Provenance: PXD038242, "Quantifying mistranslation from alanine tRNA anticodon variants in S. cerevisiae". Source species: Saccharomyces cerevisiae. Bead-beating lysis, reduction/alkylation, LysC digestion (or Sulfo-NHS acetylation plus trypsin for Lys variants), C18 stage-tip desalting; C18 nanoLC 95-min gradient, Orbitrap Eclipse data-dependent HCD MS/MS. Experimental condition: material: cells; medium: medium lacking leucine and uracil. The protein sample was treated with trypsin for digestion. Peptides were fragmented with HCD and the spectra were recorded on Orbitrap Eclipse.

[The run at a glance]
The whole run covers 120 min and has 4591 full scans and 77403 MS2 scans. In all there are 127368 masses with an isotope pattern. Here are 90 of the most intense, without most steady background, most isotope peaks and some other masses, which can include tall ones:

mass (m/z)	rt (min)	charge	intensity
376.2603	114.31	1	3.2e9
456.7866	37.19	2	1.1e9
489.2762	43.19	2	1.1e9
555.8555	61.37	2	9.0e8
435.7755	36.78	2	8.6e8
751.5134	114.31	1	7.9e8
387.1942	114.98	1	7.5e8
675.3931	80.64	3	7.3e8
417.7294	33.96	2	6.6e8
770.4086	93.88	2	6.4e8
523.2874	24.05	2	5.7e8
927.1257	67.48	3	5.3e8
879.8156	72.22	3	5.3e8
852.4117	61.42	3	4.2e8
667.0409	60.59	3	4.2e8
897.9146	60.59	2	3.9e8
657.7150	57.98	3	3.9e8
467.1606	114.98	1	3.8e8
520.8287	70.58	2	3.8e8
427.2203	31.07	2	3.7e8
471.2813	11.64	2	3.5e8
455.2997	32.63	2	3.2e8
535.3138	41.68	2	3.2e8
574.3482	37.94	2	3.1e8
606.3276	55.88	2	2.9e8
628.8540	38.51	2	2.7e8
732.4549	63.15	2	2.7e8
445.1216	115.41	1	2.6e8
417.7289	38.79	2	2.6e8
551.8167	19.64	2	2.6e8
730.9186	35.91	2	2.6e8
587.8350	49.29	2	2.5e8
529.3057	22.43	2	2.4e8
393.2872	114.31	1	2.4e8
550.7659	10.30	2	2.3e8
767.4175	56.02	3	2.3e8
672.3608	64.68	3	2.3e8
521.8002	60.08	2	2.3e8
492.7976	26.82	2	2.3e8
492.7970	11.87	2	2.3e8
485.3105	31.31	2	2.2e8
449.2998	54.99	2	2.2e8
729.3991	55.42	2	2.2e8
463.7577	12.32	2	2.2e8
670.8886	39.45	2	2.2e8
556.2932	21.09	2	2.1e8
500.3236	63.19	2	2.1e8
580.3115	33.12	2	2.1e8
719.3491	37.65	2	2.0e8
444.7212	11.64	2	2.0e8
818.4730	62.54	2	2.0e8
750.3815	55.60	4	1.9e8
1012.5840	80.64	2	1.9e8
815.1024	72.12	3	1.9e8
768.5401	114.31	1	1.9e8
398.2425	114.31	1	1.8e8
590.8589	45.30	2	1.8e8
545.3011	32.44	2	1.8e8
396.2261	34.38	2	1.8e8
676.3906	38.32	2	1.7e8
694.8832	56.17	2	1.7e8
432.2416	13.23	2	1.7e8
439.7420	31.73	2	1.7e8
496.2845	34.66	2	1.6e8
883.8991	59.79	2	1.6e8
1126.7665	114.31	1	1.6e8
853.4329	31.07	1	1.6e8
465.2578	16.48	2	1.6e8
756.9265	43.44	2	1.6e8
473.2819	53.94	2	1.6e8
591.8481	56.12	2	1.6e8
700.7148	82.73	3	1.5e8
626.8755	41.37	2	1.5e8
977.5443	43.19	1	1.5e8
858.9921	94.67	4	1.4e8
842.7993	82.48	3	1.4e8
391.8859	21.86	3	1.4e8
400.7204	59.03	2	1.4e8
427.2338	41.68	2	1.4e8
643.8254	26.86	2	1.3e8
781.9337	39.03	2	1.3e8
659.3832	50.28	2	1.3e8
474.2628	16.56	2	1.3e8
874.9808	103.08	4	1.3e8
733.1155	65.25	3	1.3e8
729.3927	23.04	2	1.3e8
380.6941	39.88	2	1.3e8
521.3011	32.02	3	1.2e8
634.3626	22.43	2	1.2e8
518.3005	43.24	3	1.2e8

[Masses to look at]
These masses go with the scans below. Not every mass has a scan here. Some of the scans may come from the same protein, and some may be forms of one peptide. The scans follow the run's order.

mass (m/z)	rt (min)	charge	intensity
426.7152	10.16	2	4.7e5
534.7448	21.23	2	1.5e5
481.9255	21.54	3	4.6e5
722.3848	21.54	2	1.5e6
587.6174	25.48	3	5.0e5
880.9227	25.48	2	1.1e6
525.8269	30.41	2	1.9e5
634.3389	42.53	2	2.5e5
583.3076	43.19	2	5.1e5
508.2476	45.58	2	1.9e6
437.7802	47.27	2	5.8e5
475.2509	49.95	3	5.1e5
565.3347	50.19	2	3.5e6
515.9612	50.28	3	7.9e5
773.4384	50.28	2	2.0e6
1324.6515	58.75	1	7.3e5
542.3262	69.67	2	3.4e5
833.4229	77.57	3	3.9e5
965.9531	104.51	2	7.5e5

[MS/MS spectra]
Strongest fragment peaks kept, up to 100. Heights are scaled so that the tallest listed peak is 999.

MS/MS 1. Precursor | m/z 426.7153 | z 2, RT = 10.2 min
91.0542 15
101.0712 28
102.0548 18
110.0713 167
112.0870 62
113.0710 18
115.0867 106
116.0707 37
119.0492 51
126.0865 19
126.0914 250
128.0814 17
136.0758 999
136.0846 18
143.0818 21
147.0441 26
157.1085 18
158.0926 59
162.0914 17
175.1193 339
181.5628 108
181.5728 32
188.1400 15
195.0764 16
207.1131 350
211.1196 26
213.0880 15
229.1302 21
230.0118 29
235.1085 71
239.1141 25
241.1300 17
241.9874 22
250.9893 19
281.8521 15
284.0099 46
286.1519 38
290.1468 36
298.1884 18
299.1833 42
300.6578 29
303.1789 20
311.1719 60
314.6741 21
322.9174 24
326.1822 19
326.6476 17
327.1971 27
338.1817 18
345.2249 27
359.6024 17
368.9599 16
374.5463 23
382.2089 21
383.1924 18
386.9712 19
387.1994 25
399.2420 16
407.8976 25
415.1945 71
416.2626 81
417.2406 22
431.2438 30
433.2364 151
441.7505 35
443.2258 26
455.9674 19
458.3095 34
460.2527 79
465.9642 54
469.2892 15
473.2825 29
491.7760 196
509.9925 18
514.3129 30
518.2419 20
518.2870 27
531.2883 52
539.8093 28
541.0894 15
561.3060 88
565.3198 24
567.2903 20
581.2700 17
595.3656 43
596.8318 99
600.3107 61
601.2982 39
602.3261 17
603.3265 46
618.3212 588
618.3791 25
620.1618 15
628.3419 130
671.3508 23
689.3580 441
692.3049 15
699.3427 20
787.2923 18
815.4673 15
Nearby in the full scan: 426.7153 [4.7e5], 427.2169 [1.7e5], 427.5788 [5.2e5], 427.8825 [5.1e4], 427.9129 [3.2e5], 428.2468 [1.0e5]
Best candidate: YAGTK(ac)DR 99%
Protein: Multisubstrate pseudouridine synthase 7 (PUS7, Q08647)
Identified fragments:
- imm R-NH3, 112.0870
- imm K(ac)-NH3, 126.0914
- imm Y, 136.0758
- y(1)-H2O, 157.1085
- y(1)-NH3, 158.0926
- y(1), 175.1193
- a(2), 207.1131
- b(2), 235.1085
- y(2), 290.1468
- y(5)-H2O²⁺, 300.6578
- y(3)-NH3, 443.2258
- y(3), 460.2527
- y(4), 561.3060
- y(5)-H2O, 600.3107
- y(5)-NH3, 601.2982
- y(5), 618.3212
- y(6)-H2O, 671.3508
- y(6), 689.3580

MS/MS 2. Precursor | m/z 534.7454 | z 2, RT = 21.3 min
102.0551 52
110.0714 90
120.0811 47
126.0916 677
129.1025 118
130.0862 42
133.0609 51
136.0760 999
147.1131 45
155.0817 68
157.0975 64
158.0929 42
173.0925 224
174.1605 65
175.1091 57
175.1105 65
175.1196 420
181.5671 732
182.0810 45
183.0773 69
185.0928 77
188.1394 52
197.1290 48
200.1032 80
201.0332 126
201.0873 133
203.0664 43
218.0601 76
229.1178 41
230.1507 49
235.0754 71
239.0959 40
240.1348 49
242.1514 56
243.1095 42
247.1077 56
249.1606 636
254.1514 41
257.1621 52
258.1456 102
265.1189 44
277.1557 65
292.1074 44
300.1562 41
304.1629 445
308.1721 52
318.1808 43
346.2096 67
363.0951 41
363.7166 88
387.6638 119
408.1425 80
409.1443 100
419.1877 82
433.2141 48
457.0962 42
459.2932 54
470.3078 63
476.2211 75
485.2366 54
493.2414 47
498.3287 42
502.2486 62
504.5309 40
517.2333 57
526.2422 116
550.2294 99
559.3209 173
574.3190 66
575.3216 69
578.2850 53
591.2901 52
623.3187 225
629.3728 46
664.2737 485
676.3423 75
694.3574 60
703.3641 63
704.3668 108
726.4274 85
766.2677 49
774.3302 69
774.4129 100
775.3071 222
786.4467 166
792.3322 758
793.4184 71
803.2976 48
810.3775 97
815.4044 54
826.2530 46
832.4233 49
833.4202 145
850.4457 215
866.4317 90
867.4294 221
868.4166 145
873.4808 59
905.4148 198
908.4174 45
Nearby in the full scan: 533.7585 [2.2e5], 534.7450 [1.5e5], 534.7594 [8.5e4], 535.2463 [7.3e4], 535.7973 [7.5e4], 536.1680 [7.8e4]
Best candidate: YLQNMDER 99%
Protein: Serine/threonine-protein kinase PKH1 (PKH1, Q03407)
Identified fragments:
- imm E, 102.0551
- imm Y, 136.0760
- y(1)-NH3, 158.0929
- y(1), 175.1196
- a(2), 249.1606
- b(2), 277.1557
- y(2), 304.1629
- y(6)-H2O²⁺, 387.6638
- y(3), 419.1877
- y(4), 550.2294
- y(5), 664.2737
- y(6)-NH3, 775.3071
- y(6), 792.3322
- y(7), 905.4148

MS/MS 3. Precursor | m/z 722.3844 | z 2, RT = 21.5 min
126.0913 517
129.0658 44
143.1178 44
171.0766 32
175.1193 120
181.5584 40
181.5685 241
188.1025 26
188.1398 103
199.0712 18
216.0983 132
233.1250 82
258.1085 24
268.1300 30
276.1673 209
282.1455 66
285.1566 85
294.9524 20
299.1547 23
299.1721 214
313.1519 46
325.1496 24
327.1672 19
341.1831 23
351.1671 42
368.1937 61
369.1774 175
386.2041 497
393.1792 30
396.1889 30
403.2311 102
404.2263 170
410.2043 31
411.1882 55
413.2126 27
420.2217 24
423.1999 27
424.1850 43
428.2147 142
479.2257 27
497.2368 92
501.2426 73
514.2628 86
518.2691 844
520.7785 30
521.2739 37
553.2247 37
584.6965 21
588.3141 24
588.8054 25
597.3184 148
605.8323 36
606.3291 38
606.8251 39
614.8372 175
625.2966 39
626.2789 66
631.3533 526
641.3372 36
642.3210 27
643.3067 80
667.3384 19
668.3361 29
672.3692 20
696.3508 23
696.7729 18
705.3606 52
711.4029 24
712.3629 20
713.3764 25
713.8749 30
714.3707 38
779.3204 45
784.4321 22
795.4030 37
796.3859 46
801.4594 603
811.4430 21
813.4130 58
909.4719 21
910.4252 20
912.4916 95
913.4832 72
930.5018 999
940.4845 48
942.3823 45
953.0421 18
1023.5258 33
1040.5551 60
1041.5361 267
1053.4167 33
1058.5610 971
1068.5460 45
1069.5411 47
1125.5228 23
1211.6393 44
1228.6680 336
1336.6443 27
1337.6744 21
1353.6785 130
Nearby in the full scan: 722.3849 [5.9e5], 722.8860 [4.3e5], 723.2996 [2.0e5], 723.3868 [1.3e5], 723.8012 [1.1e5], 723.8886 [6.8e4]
Best candidate: TNK(ac)QEK(ac)INQTR 90%
Protein: Multisubstrate pseudouridine synthase 7 (PUS7, Q08647)
Identified fragments:
- imm K(ac)-NH3, 126.0913
- imm K(ac), 143.1178
- y(1), 175.1193
- a(2), 188.1025
- b(2)-NH3, 199.0712
- b(2), 216.0983
- int(QE), 258.1085
- y(2), 276.1673
- int(NK(ac)), 285.1566
- int(K(ac)Q), 299.1721
- b(5)-H2O²⁺, 313.1519
- b(3)-H2O, 368.1937
- b(3)-NH3, 369.1774
- b(3), 386.2041
- y(3), 404.2263
- int(K(ac)QE-H2O), 410.2043
- int(NK(ac)Q), 413.2126
- int(K(ac)QE), 428.2147
- b(4)-NH3, 497.2368
- y(4)-NH3, 501.2426
- b(4), 514.2628
- y(4), 518.2691
- b(8)²⁺, 520.7785
- y(8)-NH3²⁺, 521.2739
- y(9)-H2O²⁺, 605.8323
- y(9)-NH3²⁺, 606.3291
- y(9)-NH3²⁺+i, 606.8251
- y(9)²⁺, 614.8372
- b(5)-H2O, 625.2966
- b(5)-NH3, 626.2789
- y(5), 631.3533
- b(5), 643.3067
- prec-H2O²⁺, 713.3764
- prec-NH3²⁺, 713.8749
- prec-NH3²⁺+i, 714.3707
- y(6)-NH3, 784.4321
- b(6)-H2O, 795.4030
- b(6)-NH3, 796.3859
- y(6), 801.4594
- b(6), 813.4130
- b(7)-NH3, 909.4719
- y(7)-H2O, 912.4916
- y(7)-NH3, 913.4832
- y(7), 930.5018
- y(8)-NH3, 1041.5361
- y(8), 1058.5610
- y(9)-NH3, 1211.6393
- y(9), 1228.6680

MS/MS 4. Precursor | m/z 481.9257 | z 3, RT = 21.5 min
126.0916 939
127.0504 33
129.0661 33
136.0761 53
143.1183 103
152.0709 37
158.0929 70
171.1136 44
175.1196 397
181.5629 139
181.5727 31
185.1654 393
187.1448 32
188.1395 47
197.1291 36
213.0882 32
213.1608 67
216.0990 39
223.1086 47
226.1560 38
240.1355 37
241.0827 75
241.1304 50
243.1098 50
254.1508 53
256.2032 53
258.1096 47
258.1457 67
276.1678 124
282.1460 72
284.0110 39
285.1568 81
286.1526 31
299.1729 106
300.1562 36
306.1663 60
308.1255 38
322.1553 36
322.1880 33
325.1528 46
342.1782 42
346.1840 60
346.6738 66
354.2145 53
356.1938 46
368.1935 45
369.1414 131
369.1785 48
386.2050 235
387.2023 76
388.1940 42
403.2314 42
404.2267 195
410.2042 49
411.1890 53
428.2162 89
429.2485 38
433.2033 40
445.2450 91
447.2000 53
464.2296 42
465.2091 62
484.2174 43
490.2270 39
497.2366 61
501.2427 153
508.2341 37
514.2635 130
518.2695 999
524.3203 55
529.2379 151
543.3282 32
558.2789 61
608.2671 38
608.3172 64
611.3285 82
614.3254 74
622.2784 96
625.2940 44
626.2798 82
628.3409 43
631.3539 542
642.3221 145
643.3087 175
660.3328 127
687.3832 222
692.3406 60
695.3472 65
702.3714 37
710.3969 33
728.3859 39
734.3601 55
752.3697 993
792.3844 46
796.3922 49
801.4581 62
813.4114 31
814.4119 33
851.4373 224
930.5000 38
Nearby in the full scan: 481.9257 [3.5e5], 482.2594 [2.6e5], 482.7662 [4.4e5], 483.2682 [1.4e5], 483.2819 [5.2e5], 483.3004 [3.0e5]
Best candidate: TNK(ac)QEK(ac)INQTR 30%; else (ac)-TNKQEK(ac)INQTR 30%; else anything else 40%
The doubt is over which residue is modified.
Protein: Multisubstrate pseudouridine synthase 7 (PUS7, Q08647), if the peptide is right
Identified fragments (top candidate):
- imm K(ac)-NH3, 126.0916
- imm K(ac), 143.1183
- y(1)-NH3, 158.0929
- y(1), 175.1196
- b(2), 216.0990
- y(2), 276.1678
- b(5)²⁺, 322.1553
- int(INQ), 356.1938
- b(3)-H2O, 368.1935
- b(3)-NH3, 369.1785
- b(3), 386.2050
- y(3)-NH3, 387.2023
- y(3), 404.2267
- int(K(ac)QE-H2O), 410.2042
- int(K(ac)QE), 428.2162
- b(4)-NH3, 497.2366
- y(4)-NH3, 501.2427
- b(4), 514.2635
- y(4), 518.2695
- y(5)-NH3, 614.3254
- b(5)-H2O, 625.2940
- b(5)-NH3, 626.2798
- y(5), 631.3539
- b(5), 643.3087
- b(6)-NH3, 796.3922
- y(6), 801.4581
- b(6), 813.4114
- b(6)+i, 814.4119
- y(7), 930.5000

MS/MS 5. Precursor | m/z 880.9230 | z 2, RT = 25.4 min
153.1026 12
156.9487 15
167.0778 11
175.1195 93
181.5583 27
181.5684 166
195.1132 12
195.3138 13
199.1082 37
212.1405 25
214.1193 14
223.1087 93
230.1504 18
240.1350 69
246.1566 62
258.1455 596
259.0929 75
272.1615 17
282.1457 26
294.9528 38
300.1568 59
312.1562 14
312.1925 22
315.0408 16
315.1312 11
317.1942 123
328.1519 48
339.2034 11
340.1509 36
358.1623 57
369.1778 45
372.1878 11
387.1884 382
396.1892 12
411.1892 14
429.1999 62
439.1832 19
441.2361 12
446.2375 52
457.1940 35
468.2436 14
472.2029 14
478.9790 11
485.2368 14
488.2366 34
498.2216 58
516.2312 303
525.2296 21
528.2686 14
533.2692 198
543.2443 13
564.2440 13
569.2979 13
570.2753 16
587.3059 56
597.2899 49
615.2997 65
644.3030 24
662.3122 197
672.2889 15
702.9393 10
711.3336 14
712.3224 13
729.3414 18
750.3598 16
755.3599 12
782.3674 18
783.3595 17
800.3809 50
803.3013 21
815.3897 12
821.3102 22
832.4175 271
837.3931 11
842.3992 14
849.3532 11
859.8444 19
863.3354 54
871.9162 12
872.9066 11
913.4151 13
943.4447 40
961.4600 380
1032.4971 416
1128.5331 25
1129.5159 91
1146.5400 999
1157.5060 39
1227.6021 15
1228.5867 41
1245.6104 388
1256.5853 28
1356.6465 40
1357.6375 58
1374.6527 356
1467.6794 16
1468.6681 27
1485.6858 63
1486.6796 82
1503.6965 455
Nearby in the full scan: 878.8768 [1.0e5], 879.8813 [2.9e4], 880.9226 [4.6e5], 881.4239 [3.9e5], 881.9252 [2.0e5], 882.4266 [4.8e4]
Best candidate: SK(ac)EEVNAEK(ac)ESEAAR 90%
Protein: Multisubstrate pseudouridine synthase 7 (PUS7, Q08647)
Identified fragments:
- y(1), 175.1195
- int(VN), 214.1193
- a(2), 230.1504
- b(2)-H2O, 240.1350
- y(2), 246.1566
- b(2), 258.1455
- int(EE), 259.0929
- int(K(ac)E-CO), 272.1615
- int(K(ac)E-H2O), 282.1457
- int(K(ac)E), 300.1568
- int(NAE), 315.1312
- y(3), 317.1942
- int(EEV-H2O), 340.1509
- int(EEV), 358.1623
- b(3)-H2O, 369.1778
- b(3), 387.1884
- int(K(ac)EE-H2O), 411.1892
- int(K(ac)EE), 429.1999
- y(4), 446.2375
- int(EEVN), 472.2029
- int(NAEK(ac)), 485.2368
- a(4), 488.2366
- b(4)-H2O, 498.2216
- b(4), 516.2312
- int(K(ac)EEV), 528.2686
- y(5), 533.2692
- a(5), 587.3059
- b(5)-H2O, 597.2899
- b(5), 615.2997
- y(6)-H2O, 644.3030
- y(6), 662.3122
- b(6)-H2O, 711.3336
- b(6)-NH3, 712.3224
- b(6), 729.3414
- b(7)-H2O, 782.3674
- b(7)-NH3, 783.3595
- b(7), 800.3809
- y(7)-NH3, 815.3897
- y(7), 832.4175
- prec-H2O²⁺, 871.9162
- y(8)-H2O, 943.4447
- y(8), 961.4600
- y(9), 1032.4971
- y(10)-H2O, 1128.5331
- y(10)-NH3, 1129.5159
- y(10), 1146.5400
- y(11)-H2O, 1227.6021
- y(11), 1245.6104
- y(12)-H2O, 1356.6465
- y(12)-NH3, 1357.6375
- y(12), 1374.6527
- y(13)-H2O, 1485.6858
- y(13)-NH3, 1486.6796
- y(13), 1503.6965

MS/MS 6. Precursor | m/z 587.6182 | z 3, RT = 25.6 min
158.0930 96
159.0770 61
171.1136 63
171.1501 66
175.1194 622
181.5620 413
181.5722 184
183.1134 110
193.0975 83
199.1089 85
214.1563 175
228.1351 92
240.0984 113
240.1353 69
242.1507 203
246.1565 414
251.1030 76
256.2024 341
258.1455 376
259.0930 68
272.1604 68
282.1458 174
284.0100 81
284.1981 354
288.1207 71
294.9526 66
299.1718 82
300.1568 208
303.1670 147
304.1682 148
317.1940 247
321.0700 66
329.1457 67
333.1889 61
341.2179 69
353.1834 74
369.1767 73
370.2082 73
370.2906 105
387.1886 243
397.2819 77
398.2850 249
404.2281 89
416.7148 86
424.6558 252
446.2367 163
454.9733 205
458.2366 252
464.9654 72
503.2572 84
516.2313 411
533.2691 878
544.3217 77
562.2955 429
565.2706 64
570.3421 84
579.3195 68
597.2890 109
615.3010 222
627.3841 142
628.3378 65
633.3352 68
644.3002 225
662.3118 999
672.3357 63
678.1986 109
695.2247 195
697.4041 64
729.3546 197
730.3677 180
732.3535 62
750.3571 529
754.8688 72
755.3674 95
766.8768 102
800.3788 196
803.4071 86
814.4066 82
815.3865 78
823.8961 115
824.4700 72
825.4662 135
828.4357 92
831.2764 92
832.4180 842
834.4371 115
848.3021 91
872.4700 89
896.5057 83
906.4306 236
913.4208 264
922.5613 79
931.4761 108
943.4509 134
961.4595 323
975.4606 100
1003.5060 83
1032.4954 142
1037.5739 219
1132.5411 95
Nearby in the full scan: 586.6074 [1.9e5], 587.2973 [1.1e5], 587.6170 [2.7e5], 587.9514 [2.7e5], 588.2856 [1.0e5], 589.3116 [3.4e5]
The same neutral mass as scan 5, in a different charge state and at about the same time. Recurring here: scan 5's y(2), y(3), y(4), y(5), y(6), y(7), y(8) and y(9).
Best candidate: SK(ac)EEVNAEK(ac)ESEAAR 90%
Protein: Multisubstrate pseudouridine synthase 7 (PUS7, Q08647)
Identified fragments:
- y(1)-NH3, 158.0930
- y(1), 175.1194
- b(2)-H2O, 240.1353
- y(2), 246.1565
- b(2), 258.1455
- int(EE), 259.0930
- int(K(ac)E-CO), 272.1604
- int(K(ac)E-H2O), 282.1458
- int(SEA), 288.1207
- int(K(ac)E), 300.1568
- y(3), 317.1940
- b(3)-H2O, 369.1767
- b(3), 387.1886
- y(7)²⁺, 416.7148
- y(4), 446.2367
- b(4), 516.2313
- y(5), 533.2691
- b(5)-H2O, 597.2890
- b(5), 615.3010
- y(6)-H2O, 644.3002
- y(6), 662.3118
- b(7), 800.3788
- y(7)-H2O, 814.4066
- y(7)-NH3, 815.3865
- y(7), 832.4180
- y(8)-H2O, 943.4509
- y(8), 961.4595
- y(9), 1032.4954

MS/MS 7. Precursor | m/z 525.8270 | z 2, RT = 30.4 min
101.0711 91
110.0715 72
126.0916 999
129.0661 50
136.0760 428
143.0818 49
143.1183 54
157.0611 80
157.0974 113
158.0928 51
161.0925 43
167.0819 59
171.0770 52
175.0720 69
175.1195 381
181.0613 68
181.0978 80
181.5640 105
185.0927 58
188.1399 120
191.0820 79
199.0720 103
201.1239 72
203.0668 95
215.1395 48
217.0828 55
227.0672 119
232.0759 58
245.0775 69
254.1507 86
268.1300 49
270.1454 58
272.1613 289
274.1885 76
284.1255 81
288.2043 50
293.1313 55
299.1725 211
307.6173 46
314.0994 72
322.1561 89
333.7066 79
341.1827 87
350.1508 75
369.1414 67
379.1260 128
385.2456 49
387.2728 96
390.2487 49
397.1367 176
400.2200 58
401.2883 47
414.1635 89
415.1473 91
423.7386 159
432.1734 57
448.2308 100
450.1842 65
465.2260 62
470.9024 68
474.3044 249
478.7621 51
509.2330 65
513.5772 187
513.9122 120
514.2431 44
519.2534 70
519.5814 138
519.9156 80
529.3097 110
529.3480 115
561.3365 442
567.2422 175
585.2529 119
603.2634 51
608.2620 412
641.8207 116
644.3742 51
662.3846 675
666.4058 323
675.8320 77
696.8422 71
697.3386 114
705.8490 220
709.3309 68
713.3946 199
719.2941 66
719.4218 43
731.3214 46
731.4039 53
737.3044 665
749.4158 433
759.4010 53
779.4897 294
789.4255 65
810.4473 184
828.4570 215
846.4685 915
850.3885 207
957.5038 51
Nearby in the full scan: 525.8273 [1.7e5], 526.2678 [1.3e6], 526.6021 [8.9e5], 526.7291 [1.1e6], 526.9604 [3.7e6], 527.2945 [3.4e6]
Best candidate: TK(ac)IHQLLR 90%
Protein: Multisubstrate pseudouridine synthase 7 (PUS7, Q08647)
Identified fragments:
- imm Q, 101.0711
- imm H, 110.0715
- imm K(ac)-NH3, 126.0916
- imm K(ac), 143.1183
- y(1)-NH3, 158.0928
- y(1), 175.1195
- b(2)-H2O, 254.1507
- b(2), 272.1613
- y(2), 288.2043
- y(5)²⁺, 333.7066
- b(3), 385.2456
- y(6)²⁺, 390.2487
- y(3), 401.2883
- y(4), 529.3480
- y(5), 666.4058
- y(6), 779.4897

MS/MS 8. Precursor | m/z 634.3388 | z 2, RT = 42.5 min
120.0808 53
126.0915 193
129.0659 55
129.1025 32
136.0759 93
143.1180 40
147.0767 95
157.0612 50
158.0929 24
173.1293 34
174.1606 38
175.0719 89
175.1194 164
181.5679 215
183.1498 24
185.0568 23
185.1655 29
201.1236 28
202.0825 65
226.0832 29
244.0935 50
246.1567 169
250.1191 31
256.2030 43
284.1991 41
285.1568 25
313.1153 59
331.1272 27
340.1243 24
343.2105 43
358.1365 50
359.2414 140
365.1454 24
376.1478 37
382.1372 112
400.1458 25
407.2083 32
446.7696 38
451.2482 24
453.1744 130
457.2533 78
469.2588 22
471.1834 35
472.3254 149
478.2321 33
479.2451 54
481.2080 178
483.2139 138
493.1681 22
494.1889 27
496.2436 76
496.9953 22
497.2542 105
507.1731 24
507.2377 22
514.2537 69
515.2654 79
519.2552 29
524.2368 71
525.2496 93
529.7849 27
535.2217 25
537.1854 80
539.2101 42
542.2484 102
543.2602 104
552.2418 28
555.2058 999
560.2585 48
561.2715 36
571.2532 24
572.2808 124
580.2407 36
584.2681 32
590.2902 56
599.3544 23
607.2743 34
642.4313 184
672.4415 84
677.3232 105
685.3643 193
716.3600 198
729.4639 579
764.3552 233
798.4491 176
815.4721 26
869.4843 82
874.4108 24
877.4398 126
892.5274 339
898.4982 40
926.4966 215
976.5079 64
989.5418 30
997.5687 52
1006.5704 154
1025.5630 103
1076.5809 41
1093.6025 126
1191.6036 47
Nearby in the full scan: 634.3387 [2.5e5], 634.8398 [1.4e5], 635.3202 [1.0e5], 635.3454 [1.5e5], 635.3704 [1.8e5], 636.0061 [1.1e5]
Best candidate: SSSNYSK(ac)LLAR 99%
Protein: Serine/threonine-protein kinase PKH1 (PKH1, Q03407)
Identified fragments:
- imm K(ac)-NH3, 126.0915
- imm Y, 136.0759
- imm K(ac), 143.1180
- a(2), 147.0767
- b(2)-H2O, 157.0612
- y(1)-NH3, 158.0929
- b(2), 175.0719
- y(1), 175.1194
- b(3)-H2O, 244.0935
- y(2), 246.1567
- b(4)-H2O, 358.1365
- y(3), 359.2414
- int(SNY), 365.1454
- b(4), 376.1478
- y(7)²⁺, 446.7696
- y(4), 472.3254
- b(5), 539.2101
- y(5), 642.4313
- y(6), 729.4639
- y(7), 892.5274
- y(8)-NH3, 989.5418
- y(8), 1006.5704
- y(9)-NH3, 1076.5809
- y(9), 1093.6025

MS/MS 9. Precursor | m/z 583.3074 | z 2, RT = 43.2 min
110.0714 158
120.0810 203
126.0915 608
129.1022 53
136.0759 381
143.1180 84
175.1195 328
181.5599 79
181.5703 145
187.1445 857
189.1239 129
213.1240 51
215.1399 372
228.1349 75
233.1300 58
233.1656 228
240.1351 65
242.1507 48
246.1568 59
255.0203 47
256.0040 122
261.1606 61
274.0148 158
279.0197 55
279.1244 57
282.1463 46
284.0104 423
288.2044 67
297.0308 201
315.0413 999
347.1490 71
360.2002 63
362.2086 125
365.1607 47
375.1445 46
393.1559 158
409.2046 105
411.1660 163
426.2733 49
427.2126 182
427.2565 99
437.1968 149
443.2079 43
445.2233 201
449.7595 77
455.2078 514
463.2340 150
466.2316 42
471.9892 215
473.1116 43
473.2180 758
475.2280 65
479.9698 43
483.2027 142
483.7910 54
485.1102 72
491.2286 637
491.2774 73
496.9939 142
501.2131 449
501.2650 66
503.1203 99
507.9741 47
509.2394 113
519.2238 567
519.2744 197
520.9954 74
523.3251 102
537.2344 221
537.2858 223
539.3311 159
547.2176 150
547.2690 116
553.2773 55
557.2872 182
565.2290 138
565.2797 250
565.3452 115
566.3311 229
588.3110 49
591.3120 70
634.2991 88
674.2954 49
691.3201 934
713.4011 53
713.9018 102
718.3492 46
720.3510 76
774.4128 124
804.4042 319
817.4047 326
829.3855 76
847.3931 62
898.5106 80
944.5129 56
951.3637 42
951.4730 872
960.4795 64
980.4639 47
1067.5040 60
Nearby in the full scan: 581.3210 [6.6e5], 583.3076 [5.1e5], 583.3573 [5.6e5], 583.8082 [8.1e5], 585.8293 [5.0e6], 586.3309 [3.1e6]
Best candidate: TIFIGC(cam)K(ac)ER 99%
Protein: Serine/threonine-protein kinase PKH1 (PKH1, Q03407)
Identified fragments:
- imm F, 120.0810
- imm K(ac)-NH3, 126.0915
- imm K(ac), 143.1180
- y(1), 175.1195
- a(2), 187.1445
- b(2), 215.1399
- b(3), 362.2086
- y(4), 634.2991
- y(5)-NH3, 674.2954
- y(5), 691.3201
- y(6), 804.4042
- y(7), 951.4730

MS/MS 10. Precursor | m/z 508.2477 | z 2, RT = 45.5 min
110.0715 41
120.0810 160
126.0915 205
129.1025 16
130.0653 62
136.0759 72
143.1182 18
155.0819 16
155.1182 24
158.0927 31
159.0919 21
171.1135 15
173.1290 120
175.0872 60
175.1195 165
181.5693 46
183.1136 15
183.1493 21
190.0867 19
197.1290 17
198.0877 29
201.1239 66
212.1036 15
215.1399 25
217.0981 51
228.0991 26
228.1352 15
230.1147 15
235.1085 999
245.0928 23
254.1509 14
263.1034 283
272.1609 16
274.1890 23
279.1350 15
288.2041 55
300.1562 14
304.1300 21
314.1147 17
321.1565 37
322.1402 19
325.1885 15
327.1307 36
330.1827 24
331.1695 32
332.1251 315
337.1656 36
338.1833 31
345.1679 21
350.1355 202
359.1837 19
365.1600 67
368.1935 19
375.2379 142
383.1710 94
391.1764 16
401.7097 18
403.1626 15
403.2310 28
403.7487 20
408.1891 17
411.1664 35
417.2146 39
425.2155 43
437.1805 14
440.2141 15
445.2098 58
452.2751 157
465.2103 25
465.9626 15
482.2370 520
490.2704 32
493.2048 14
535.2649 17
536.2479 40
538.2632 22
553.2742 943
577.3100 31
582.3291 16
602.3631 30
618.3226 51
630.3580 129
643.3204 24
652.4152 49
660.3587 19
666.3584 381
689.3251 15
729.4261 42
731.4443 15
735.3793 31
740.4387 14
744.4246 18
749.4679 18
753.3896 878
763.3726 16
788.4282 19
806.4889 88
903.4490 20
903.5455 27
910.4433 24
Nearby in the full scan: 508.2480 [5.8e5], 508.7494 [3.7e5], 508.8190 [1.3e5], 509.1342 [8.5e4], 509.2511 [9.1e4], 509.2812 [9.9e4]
Best candidate: DFSLAGSYR 99%
Protein: Multisubstrate pseudouridine synthase 7 (PUS7, Q08647)
Identified fragments:
- imm F, 120.0810
- imm Y, 136.0759
- y(1)-NH3, 158.0927
- int(SL-CO), 173.1290
- y(1), 175.1195
- int(SL-H2O), 183.1136
- int(SL), 201.1239
- a(2), 235.1085
- b(2)-H2O, 245.0928
- int(SLA-H2O), 254.1509
- b(2), 263.1034
- int(SLA), 272.1609
- y(2)-NH3, 321.1565
- a(3), 322.1402
- b(3)-H2O, 332.1251
- y(2), 338.1833
- b(3), 350.1355
- y(7)-H2O²⁺, 368.1935
- y(3)-NH3, 408.1891
- y(3), 425.2155
- b(4)-H2O, 445.2098
- y(4)-NH3, 465.2103
- y(4), 482.2370
- y(5)-H2O, 535.2649
- y(5)-NH3, 536.2479
- y(5), 553.2742
- y(6), 666.3584
- y(7)-H2O, 735.3793
- y(7), 753.3896

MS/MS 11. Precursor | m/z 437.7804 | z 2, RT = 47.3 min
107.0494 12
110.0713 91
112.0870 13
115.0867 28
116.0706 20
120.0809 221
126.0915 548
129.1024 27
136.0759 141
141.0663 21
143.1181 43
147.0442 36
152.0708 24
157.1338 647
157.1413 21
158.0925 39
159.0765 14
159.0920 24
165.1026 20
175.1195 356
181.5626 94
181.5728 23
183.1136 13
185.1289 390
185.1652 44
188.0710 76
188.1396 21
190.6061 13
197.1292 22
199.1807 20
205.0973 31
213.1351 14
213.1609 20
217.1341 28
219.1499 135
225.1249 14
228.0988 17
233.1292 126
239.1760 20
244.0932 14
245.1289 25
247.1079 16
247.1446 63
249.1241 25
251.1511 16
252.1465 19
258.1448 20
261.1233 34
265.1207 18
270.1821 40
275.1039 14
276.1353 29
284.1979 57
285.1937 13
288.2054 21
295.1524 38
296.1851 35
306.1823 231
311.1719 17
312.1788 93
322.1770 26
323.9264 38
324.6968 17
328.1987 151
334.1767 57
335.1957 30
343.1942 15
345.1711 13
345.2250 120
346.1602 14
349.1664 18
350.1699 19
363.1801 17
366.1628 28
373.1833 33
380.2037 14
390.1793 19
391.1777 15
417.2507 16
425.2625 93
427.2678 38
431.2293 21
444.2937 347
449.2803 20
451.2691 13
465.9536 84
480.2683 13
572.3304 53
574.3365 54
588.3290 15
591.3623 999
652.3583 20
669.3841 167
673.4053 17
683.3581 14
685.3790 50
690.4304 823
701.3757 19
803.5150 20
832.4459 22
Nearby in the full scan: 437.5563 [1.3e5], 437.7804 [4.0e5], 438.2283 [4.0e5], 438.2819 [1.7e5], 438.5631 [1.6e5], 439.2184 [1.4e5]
Best candidate: ALVFVK(ac)R 99%
Protein: Serine/threonine-protein kinase PKH1 (PKH1, Q03407)
Identified fragments:
- imm R-NH3, 112.0870
- imm F, 120.0809
- imm K(ac)-NH3, 126.0915
- imm K(ac), 143.1181
- a(2), 157.1338
- y(1)-NH3, 158.0925
- y(1), 175.1195
- b(2), 185.1289
- int(LV-CO), 185.1652
- int(LV), 213.1609
- int(VF-CO), 219.1499
- int(VF), 247.1446
- int(VK(ac)), 270.1821
- b(3), 284.1979
- y(4)²⁺, 296.1851
- y(2)-NH3, 328.1987
- y(2), 345.2250
- int(FVK(ac)), 417.2507
- y(3)-NH3, 427.2678
- y(3), 444.2937
- y(4)-NH3, 574.3365
- y(4), 591.3623
- y(5)-NH3, 673.4053
- y(5), 690.4304
- y(6), 803.5150

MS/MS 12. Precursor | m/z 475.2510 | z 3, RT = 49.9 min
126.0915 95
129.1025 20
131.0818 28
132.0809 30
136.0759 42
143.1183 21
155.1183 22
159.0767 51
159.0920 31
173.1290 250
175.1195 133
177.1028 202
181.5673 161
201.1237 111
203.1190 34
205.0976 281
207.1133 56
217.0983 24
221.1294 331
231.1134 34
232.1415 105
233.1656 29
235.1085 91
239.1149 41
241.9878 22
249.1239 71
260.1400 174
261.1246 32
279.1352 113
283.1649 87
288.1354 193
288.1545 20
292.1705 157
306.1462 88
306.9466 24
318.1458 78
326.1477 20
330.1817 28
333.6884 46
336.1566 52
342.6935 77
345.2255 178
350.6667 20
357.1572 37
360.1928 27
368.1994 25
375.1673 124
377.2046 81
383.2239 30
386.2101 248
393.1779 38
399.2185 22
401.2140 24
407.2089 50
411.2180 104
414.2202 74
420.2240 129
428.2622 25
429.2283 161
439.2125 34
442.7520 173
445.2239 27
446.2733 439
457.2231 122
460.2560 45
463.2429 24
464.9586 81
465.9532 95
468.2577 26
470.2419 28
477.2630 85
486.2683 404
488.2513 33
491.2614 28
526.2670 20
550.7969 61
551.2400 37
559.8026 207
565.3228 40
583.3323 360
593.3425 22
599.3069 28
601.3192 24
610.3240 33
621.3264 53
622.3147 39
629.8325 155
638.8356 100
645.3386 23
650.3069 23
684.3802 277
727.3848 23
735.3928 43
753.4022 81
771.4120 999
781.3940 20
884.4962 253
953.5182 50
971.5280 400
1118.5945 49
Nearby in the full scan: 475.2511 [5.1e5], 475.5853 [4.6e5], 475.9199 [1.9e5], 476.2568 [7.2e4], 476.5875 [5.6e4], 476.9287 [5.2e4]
Best candidate: FGTFSISTHTIGR 99%
Protein: Multisubstrate pseudouridine synthase 7 (PUS7, Q08647)
Identified fragments:
- int(GT-CO), 131.0818
- int(GT), 159.0767
- int(SI-CO), 173.1290
- y(1), 175.1195
- a(2), 177.1028
- int(SI), 201.1237
- b(2), 205.0976
- int(FS-CO), 207.1133
- int(FS-H2O), 217.0983
- int(TF-CO), 221.1294
- int(TF-H2O), 231.1134
- y(2), 232.1415
- int(FS), 235.1085
- int(TH), 239.1149
- int(TF), 249.1239
- y(5)-H2O²⁺, 283.1649
- b(3)-H2O, 288.1354
- int(SIS), 288.1545
- y(5)²⁺, 292.1705
- b(3), 306.1462
- int(TFS-H2O), 318.1458
- int(STH), 326.1477
- y(6)-H2O²⁺, 333.6884
- int(TFS), 336.1566
- y(6)²⁺, 342.6935
- y(3), 345.2255
- y(7)-H2O²⁺, 377.2046
- y(7)²⁺, 386.2101
- int(GTFS), 393.1779
- y(4)-H2O, 428.2622
- y(8)²⁺, 442.7520
- y(4), 446.2733
- y(9)-H2O²⁺, 477.2630
- y(9)²⁺, 486.2683
- y(10)-H2O²⁺, 550.7969
- y(10)²⁺, 559.8026
- y(5)-H2O, 565.3228
- y(5), 583.3323
- y(11)-H2O²⁺, 601.3192
- y(11)²⁺, 610.3240
- y(12)-H2O²⁺, 629.8325
- y(12)²⁺, 638.8356
- y(6), 684.3802
- y(7)-H2O, 753.4022
- y(7), 771.4120
- y(8), 884.4962
- y(9)-H2O, 953.5182
- y(9), 971.5280
- y(10), 1118.5945

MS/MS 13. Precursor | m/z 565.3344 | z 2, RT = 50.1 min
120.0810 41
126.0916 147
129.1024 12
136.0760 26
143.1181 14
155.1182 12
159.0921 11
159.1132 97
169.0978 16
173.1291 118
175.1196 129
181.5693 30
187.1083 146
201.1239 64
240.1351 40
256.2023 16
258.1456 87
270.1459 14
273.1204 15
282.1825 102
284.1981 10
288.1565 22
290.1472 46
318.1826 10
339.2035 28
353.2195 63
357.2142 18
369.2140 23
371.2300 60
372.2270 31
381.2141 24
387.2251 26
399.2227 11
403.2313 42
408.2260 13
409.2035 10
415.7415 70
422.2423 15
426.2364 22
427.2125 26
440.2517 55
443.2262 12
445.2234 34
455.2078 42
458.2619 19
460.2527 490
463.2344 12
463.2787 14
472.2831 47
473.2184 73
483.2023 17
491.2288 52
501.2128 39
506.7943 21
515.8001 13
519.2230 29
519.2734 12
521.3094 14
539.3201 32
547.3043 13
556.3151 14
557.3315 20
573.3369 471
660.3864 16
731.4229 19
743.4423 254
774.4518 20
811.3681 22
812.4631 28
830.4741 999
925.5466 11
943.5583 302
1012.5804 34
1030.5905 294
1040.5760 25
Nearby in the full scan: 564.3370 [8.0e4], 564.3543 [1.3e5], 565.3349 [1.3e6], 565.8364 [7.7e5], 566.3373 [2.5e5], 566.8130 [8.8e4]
Best candidate: VSISK(ac)IGLDR 99%
Protein: Multisubstrate pseudouridine synthase 7 (PUS7, Q08647)
Identified fragments:
- imm K(ac)-NH3, 126.0916
- imm K(ac), 143.1181
- a(2), 159.1132
- b(2)-H2O, 169.0978
- int(SI-CO), 173.1291
- y(1), 175.1196
- b(2), 187.1083
- int(SI), 201.1239
- int(SK(ac)-H2O), 240.1351
- int(K(ac)I-CO), 256.2023
- int(SK(ac)), 258.1456
- int(SIS-H2O), 270.1459
- y(2)-NH3, 273.1204
- b(3)-H2O, 282.1825
- int(K(ac)I), 284.1981
- int(SIS), 288.1565
- y(2), 290.1472
- int(ISK(ac)-H2O), 353.2195
- b(4)-H2O, 369.2140
- int(ISK(ac)), 371.2300
- y(6)²⁺, 372.2270
- b(4), 387.2251
- int(IGLD), 399.2227
- y(3), 403.2313
- y(7)²⁺, 415.7415
- y(4)-NH3, 443.2262
- int(SISK(ac)), 458.2619
- y(4), 460.2527
- y(8)-H2O²⁺, 463.2787
- y(8)²⁺, 472.2831
- y(9)-H2O²⁺, 506.7943
- y(9)²⁺, 515.8001
- b(5)-H2O, 539.3201
- y(5)-NH3, 556.3151
- b(5), 557.3315
- y(5), 573.3369
- y(6), 743.4423
- y(7)-H2O, 812.4631
- y(7), 830.4741
- y(8)-H2O, 925.5466
- y(8), 943.5583
- y(9)-H2O, 1012.5804
- y(9), 1030.5905

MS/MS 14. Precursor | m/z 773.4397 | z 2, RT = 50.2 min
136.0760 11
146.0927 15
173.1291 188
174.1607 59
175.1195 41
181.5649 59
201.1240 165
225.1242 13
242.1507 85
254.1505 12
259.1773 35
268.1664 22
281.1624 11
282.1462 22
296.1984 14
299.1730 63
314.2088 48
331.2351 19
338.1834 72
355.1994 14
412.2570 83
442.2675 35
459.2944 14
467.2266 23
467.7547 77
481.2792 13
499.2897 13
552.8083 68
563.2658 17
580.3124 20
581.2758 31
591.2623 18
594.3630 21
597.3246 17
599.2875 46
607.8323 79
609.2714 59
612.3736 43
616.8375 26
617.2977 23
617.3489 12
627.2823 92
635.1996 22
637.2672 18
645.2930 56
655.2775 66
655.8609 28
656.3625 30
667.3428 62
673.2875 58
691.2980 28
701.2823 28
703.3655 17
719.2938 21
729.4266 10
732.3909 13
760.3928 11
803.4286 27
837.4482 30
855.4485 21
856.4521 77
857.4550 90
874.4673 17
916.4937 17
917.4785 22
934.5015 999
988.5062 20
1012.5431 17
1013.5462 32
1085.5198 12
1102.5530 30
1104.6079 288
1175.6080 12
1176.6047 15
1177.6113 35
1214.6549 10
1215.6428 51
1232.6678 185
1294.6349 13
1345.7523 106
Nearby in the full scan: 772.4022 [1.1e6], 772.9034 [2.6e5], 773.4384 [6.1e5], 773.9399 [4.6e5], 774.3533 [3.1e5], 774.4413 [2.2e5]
Best candidate: TVIQK(ac)PK(ac)SLEYR 90%
Protein: Multisubstrate pseudouridine synthase 7 (PUS7, Q08647)
Identified fragments:
- imm Y, 136.0760
- a(2), 173.1291
- y(1), 175.1195
- b(2), 201.1240
- int(IQ), 242.1507
- int(K(ac)P), 268.1664
- b(3)-H2O, 296.1984
- int(QK(ac)), 299.1730
- b(3), 314.2088
- y(2), 338.1834
- int(PK(ac)S), 355.1994
- int(IQK(ac)), 412.2570
- b(4), 442.2675
- y(3), 467.2266
- y(7)²⁺, 467.7547
- y(8)²⁺, 552.8083
- y(4), 580.3124
- b(5)-H2O, 594.3630
- int(PK(ac)SLE), 597.3246
- y(9)-H2O²⁺, 607.8323
- b(5), 612.3736
- y(9)²⁺, 616.8375
- y(5), 667.3428
- int(PK(ac)SLEY), 760.3928
- y(6), 837.4482
- y(7)-H2O, 916.4937
- y(7)-NH3, 917.4785
- y(7), 934.5015
- y(8), 1104.6079
- y(9)-H2O, 1214.6549
- y(9)-NH3, 1215.6428
- y(9), 1232.6678
- y(10), 1345.7523

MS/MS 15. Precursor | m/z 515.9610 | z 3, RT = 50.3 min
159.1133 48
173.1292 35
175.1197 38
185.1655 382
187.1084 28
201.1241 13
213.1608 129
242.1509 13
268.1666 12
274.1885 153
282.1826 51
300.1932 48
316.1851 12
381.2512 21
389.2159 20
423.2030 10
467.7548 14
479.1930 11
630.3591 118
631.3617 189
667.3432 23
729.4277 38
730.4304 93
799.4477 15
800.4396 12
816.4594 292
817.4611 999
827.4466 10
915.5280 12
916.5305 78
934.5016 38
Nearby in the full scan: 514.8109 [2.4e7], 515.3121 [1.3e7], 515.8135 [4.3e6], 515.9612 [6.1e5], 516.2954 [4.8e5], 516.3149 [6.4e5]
The same neutral mass and time as scan 14, whose b(2), y(5), y(7) and y(7)²⁺ recur. So this is probably the same peptide, though this scan can't settle it alone.
Best candidate: no reliable match

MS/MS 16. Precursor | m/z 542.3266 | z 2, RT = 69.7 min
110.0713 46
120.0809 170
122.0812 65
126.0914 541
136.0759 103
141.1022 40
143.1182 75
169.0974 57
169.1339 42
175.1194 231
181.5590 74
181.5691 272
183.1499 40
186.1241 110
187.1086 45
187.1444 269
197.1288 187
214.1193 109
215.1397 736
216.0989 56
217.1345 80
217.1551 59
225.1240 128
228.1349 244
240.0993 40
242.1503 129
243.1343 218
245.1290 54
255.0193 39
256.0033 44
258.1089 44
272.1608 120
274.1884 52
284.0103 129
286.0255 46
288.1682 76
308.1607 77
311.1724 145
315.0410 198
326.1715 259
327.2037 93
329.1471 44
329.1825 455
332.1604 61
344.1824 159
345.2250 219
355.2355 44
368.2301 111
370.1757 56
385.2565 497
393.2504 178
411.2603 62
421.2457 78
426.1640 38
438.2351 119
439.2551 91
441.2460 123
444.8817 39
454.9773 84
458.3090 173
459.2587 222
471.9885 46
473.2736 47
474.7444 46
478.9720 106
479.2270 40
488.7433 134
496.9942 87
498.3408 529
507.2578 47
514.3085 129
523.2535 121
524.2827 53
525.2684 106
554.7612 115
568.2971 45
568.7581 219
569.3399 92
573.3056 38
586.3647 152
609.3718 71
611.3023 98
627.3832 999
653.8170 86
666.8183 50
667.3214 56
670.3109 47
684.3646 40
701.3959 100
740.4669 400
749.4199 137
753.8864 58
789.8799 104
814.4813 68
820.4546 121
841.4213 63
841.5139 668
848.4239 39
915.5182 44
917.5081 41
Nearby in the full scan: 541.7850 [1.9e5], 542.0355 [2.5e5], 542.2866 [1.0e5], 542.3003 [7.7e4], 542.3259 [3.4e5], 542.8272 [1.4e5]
Best candidate: ELTIEIPLR 99%
Protein: Aspartic proteinase yapsin-7 (YPS7, Q06325)
Identified fragments:
- y(1), 175.1194
- a(2), 215.1397
- b(2)-H2O, 225.1240
- b(2), 243.1343
- b(3)-H2O, 326.1715
- b(3), 344.1824
- y(3)-NH3, 368.2301
- y(3), 385.2565
- b(4)-H2O, 439.2551
- y(4), 498.3408
- b(5)-H2O, 568.2971
- y(5)-H2O, 609.3718
- y(5), 627.3832
- y(6), 740.4669
- y(7), 841.5139

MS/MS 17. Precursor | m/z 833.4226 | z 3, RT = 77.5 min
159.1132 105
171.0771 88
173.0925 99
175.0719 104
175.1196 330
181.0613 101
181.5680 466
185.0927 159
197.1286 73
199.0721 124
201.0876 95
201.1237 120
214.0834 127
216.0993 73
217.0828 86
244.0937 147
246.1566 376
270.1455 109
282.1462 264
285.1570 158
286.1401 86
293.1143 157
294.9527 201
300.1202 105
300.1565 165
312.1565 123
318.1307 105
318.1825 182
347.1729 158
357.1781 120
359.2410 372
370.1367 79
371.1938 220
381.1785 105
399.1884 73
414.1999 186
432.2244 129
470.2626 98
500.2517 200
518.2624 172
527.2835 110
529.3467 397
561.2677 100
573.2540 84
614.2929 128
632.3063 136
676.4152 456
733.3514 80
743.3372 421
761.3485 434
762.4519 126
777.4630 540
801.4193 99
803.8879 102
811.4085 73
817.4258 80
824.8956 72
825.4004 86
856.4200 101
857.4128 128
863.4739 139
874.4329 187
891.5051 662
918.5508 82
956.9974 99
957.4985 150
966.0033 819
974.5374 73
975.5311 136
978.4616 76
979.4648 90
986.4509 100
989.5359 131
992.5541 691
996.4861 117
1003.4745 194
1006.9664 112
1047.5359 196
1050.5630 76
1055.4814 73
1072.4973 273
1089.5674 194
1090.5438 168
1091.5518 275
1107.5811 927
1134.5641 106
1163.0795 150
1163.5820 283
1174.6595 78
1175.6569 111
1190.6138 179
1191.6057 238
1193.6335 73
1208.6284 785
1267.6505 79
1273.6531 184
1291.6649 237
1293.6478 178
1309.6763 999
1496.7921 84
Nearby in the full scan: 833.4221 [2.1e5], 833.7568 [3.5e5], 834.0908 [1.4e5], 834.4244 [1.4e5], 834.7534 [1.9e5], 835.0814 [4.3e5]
Best candidate: EAFK(ac)NELESVTTDTNTFK(ac)IAR 90%
Protein: Multisubstrate pseudouridine synthase 7 (PUS7, Q08647)
Identified fragments:
- a(2), 173.0925
- y(1), 175.1196
- int(ES-H2O), 199.0721
- b(2), 201.0876
- int(VT), 201.1237
- int(TN), 216.0993
- int(ES), 217.0828
- int(NE), 244.0937
- y(2), 246.1566
- int(K(ac)N), 285.1570
- int(TTD-H2O), 300.1202
- int(TTD), 318.1307
- int(FK(ac)), 318.1825
- int(NEL), 357.1781
- y(3), 359.2410
- b(6)²⁺, 381.1785
- int(K(ac)NE), 414.1999
- int(FK(ac)N), 432.2244
- b(4)-H2O, 500.2517
- b(4), 518.2624
- int(K(ac)NEL), 527.2835
- y(4), 529.3467
- int(FK(ac)NE), 561.2677
- b(5)-H2O, 614.2929
- b(5), 632.3063
- y(5), 676.4152
- a(6), 733.3514
- b(6)-H2O, 743.3372
- b(6), 761.3485
- y(6), 777.4630
- b(7)-H2O, 856.4200
- b(7)-NH3, 857.4128
- b(7), 874.4329
- y(7), 891.5051
- y(8)-H2O, 974.5374
- y(8)-NH3, 975.5311
- b(8)-NH3, 986.4509
- y(8), 992.5541
- b(8), 1003.4745
- b(9)-H2O, 1072.4973
- y(9)-H2O, 1089.5674
- y(9), 1107.5811
- y(10)-H2O, 1190.6138
- y(10)-NH3, 1191.6057
- y(10), 1208.6284
- y(11)-H2O, 1291.6649
- y(11), 1309.6763

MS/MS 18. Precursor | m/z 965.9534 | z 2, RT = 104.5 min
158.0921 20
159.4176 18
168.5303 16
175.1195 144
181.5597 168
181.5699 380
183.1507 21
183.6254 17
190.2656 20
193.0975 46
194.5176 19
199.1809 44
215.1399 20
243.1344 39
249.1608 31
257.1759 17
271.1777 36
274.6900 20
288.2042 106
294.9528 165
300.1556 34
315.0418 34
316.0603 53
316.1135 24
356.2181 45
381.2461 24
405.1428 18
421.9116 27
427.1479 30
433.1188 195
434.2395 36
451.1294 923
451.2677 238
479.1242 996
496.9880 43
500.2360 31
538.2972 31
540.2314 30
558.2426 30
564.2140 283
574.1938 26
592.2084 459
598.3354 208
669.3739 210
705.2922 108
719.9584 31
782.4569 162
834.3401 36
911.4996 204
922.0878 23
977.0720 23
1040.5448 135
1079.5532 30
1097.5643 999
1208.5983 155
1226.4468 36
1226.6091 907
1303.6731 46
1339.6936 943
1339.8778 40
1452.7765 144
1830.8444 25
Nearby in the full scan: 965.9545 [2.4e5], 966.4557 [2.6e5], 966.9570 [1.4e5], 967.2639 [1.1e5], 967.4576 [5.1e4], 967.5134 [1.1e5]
Best candidate: unassigned

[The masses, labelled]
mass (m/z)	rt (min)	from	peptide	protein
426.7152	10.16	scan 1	YAGTK(ac)DR	PUS7
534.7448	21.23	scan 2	YLQNMDER	PKH1
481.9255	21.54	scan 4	TNK(ac)QEK(ac)INQTR (only a guess)	PUS7, if the peptide is right
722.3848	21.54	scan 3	TNK(ac)QEK(ac)INQTR	PUS7
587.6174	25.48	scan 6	SK(ac)EEVNAEK(ac)ESEAAR	PUS7
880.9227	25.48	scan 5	SK(ac)EEVNAEK(ac)ESEAAR	PUS7
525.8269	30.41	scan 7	TK(ac)IHQLLR	PUS7
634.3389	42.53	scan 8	SSSNYSK(ac)LLAR	PKH1
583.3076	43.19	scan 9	TIFIGC(cam)K(ac)ER	PKH1
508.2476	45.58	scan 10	DFSLAGSYR	PUS7
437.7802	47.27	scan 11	ALVFVK(ac)R	PKH1
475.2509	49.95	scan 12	FGTFSISTHTIGR	PUS7
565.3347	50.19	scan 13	VSISK(ac)IGLDR	PUS7
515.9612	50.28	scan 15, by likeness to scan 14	TVIQK(ac)PK(ac)SLEYR	PUS7
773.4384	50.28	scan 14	TVIQK(ac)PK(ac)SLEYR	PUS7
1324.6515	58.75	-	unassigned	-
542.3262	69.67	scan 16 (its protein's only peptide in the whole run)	ELTIEIPLR	YPS7 (rests on one peptide)
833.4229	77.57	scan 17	EAFK(ac)NELESVTTDTNTFK(ac)IAR	PUS7
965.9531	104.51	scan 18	unassigned	-

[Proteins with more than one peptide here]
- Scans 1, 3, 5, 6, 7, 10, 12, 13, 14 and 17: 9 peptides of Multisubstrate pseudouridine synthase 7 (PUS7, Q08647). These scans cover residues 95-109, 158-186, 193-203, 251-257, 265-274, 348-360 and 569-589 of its 676 residues. Scan 4 may belong here too.
- Scans 2, 8, 9 and 11: 4 peptides of Serine/threonine-protein kinase PKH1 (PKH1, Q03407). These scans cover residues 538-545, 602-608, 648-656 and 742-752 of its 766 residues.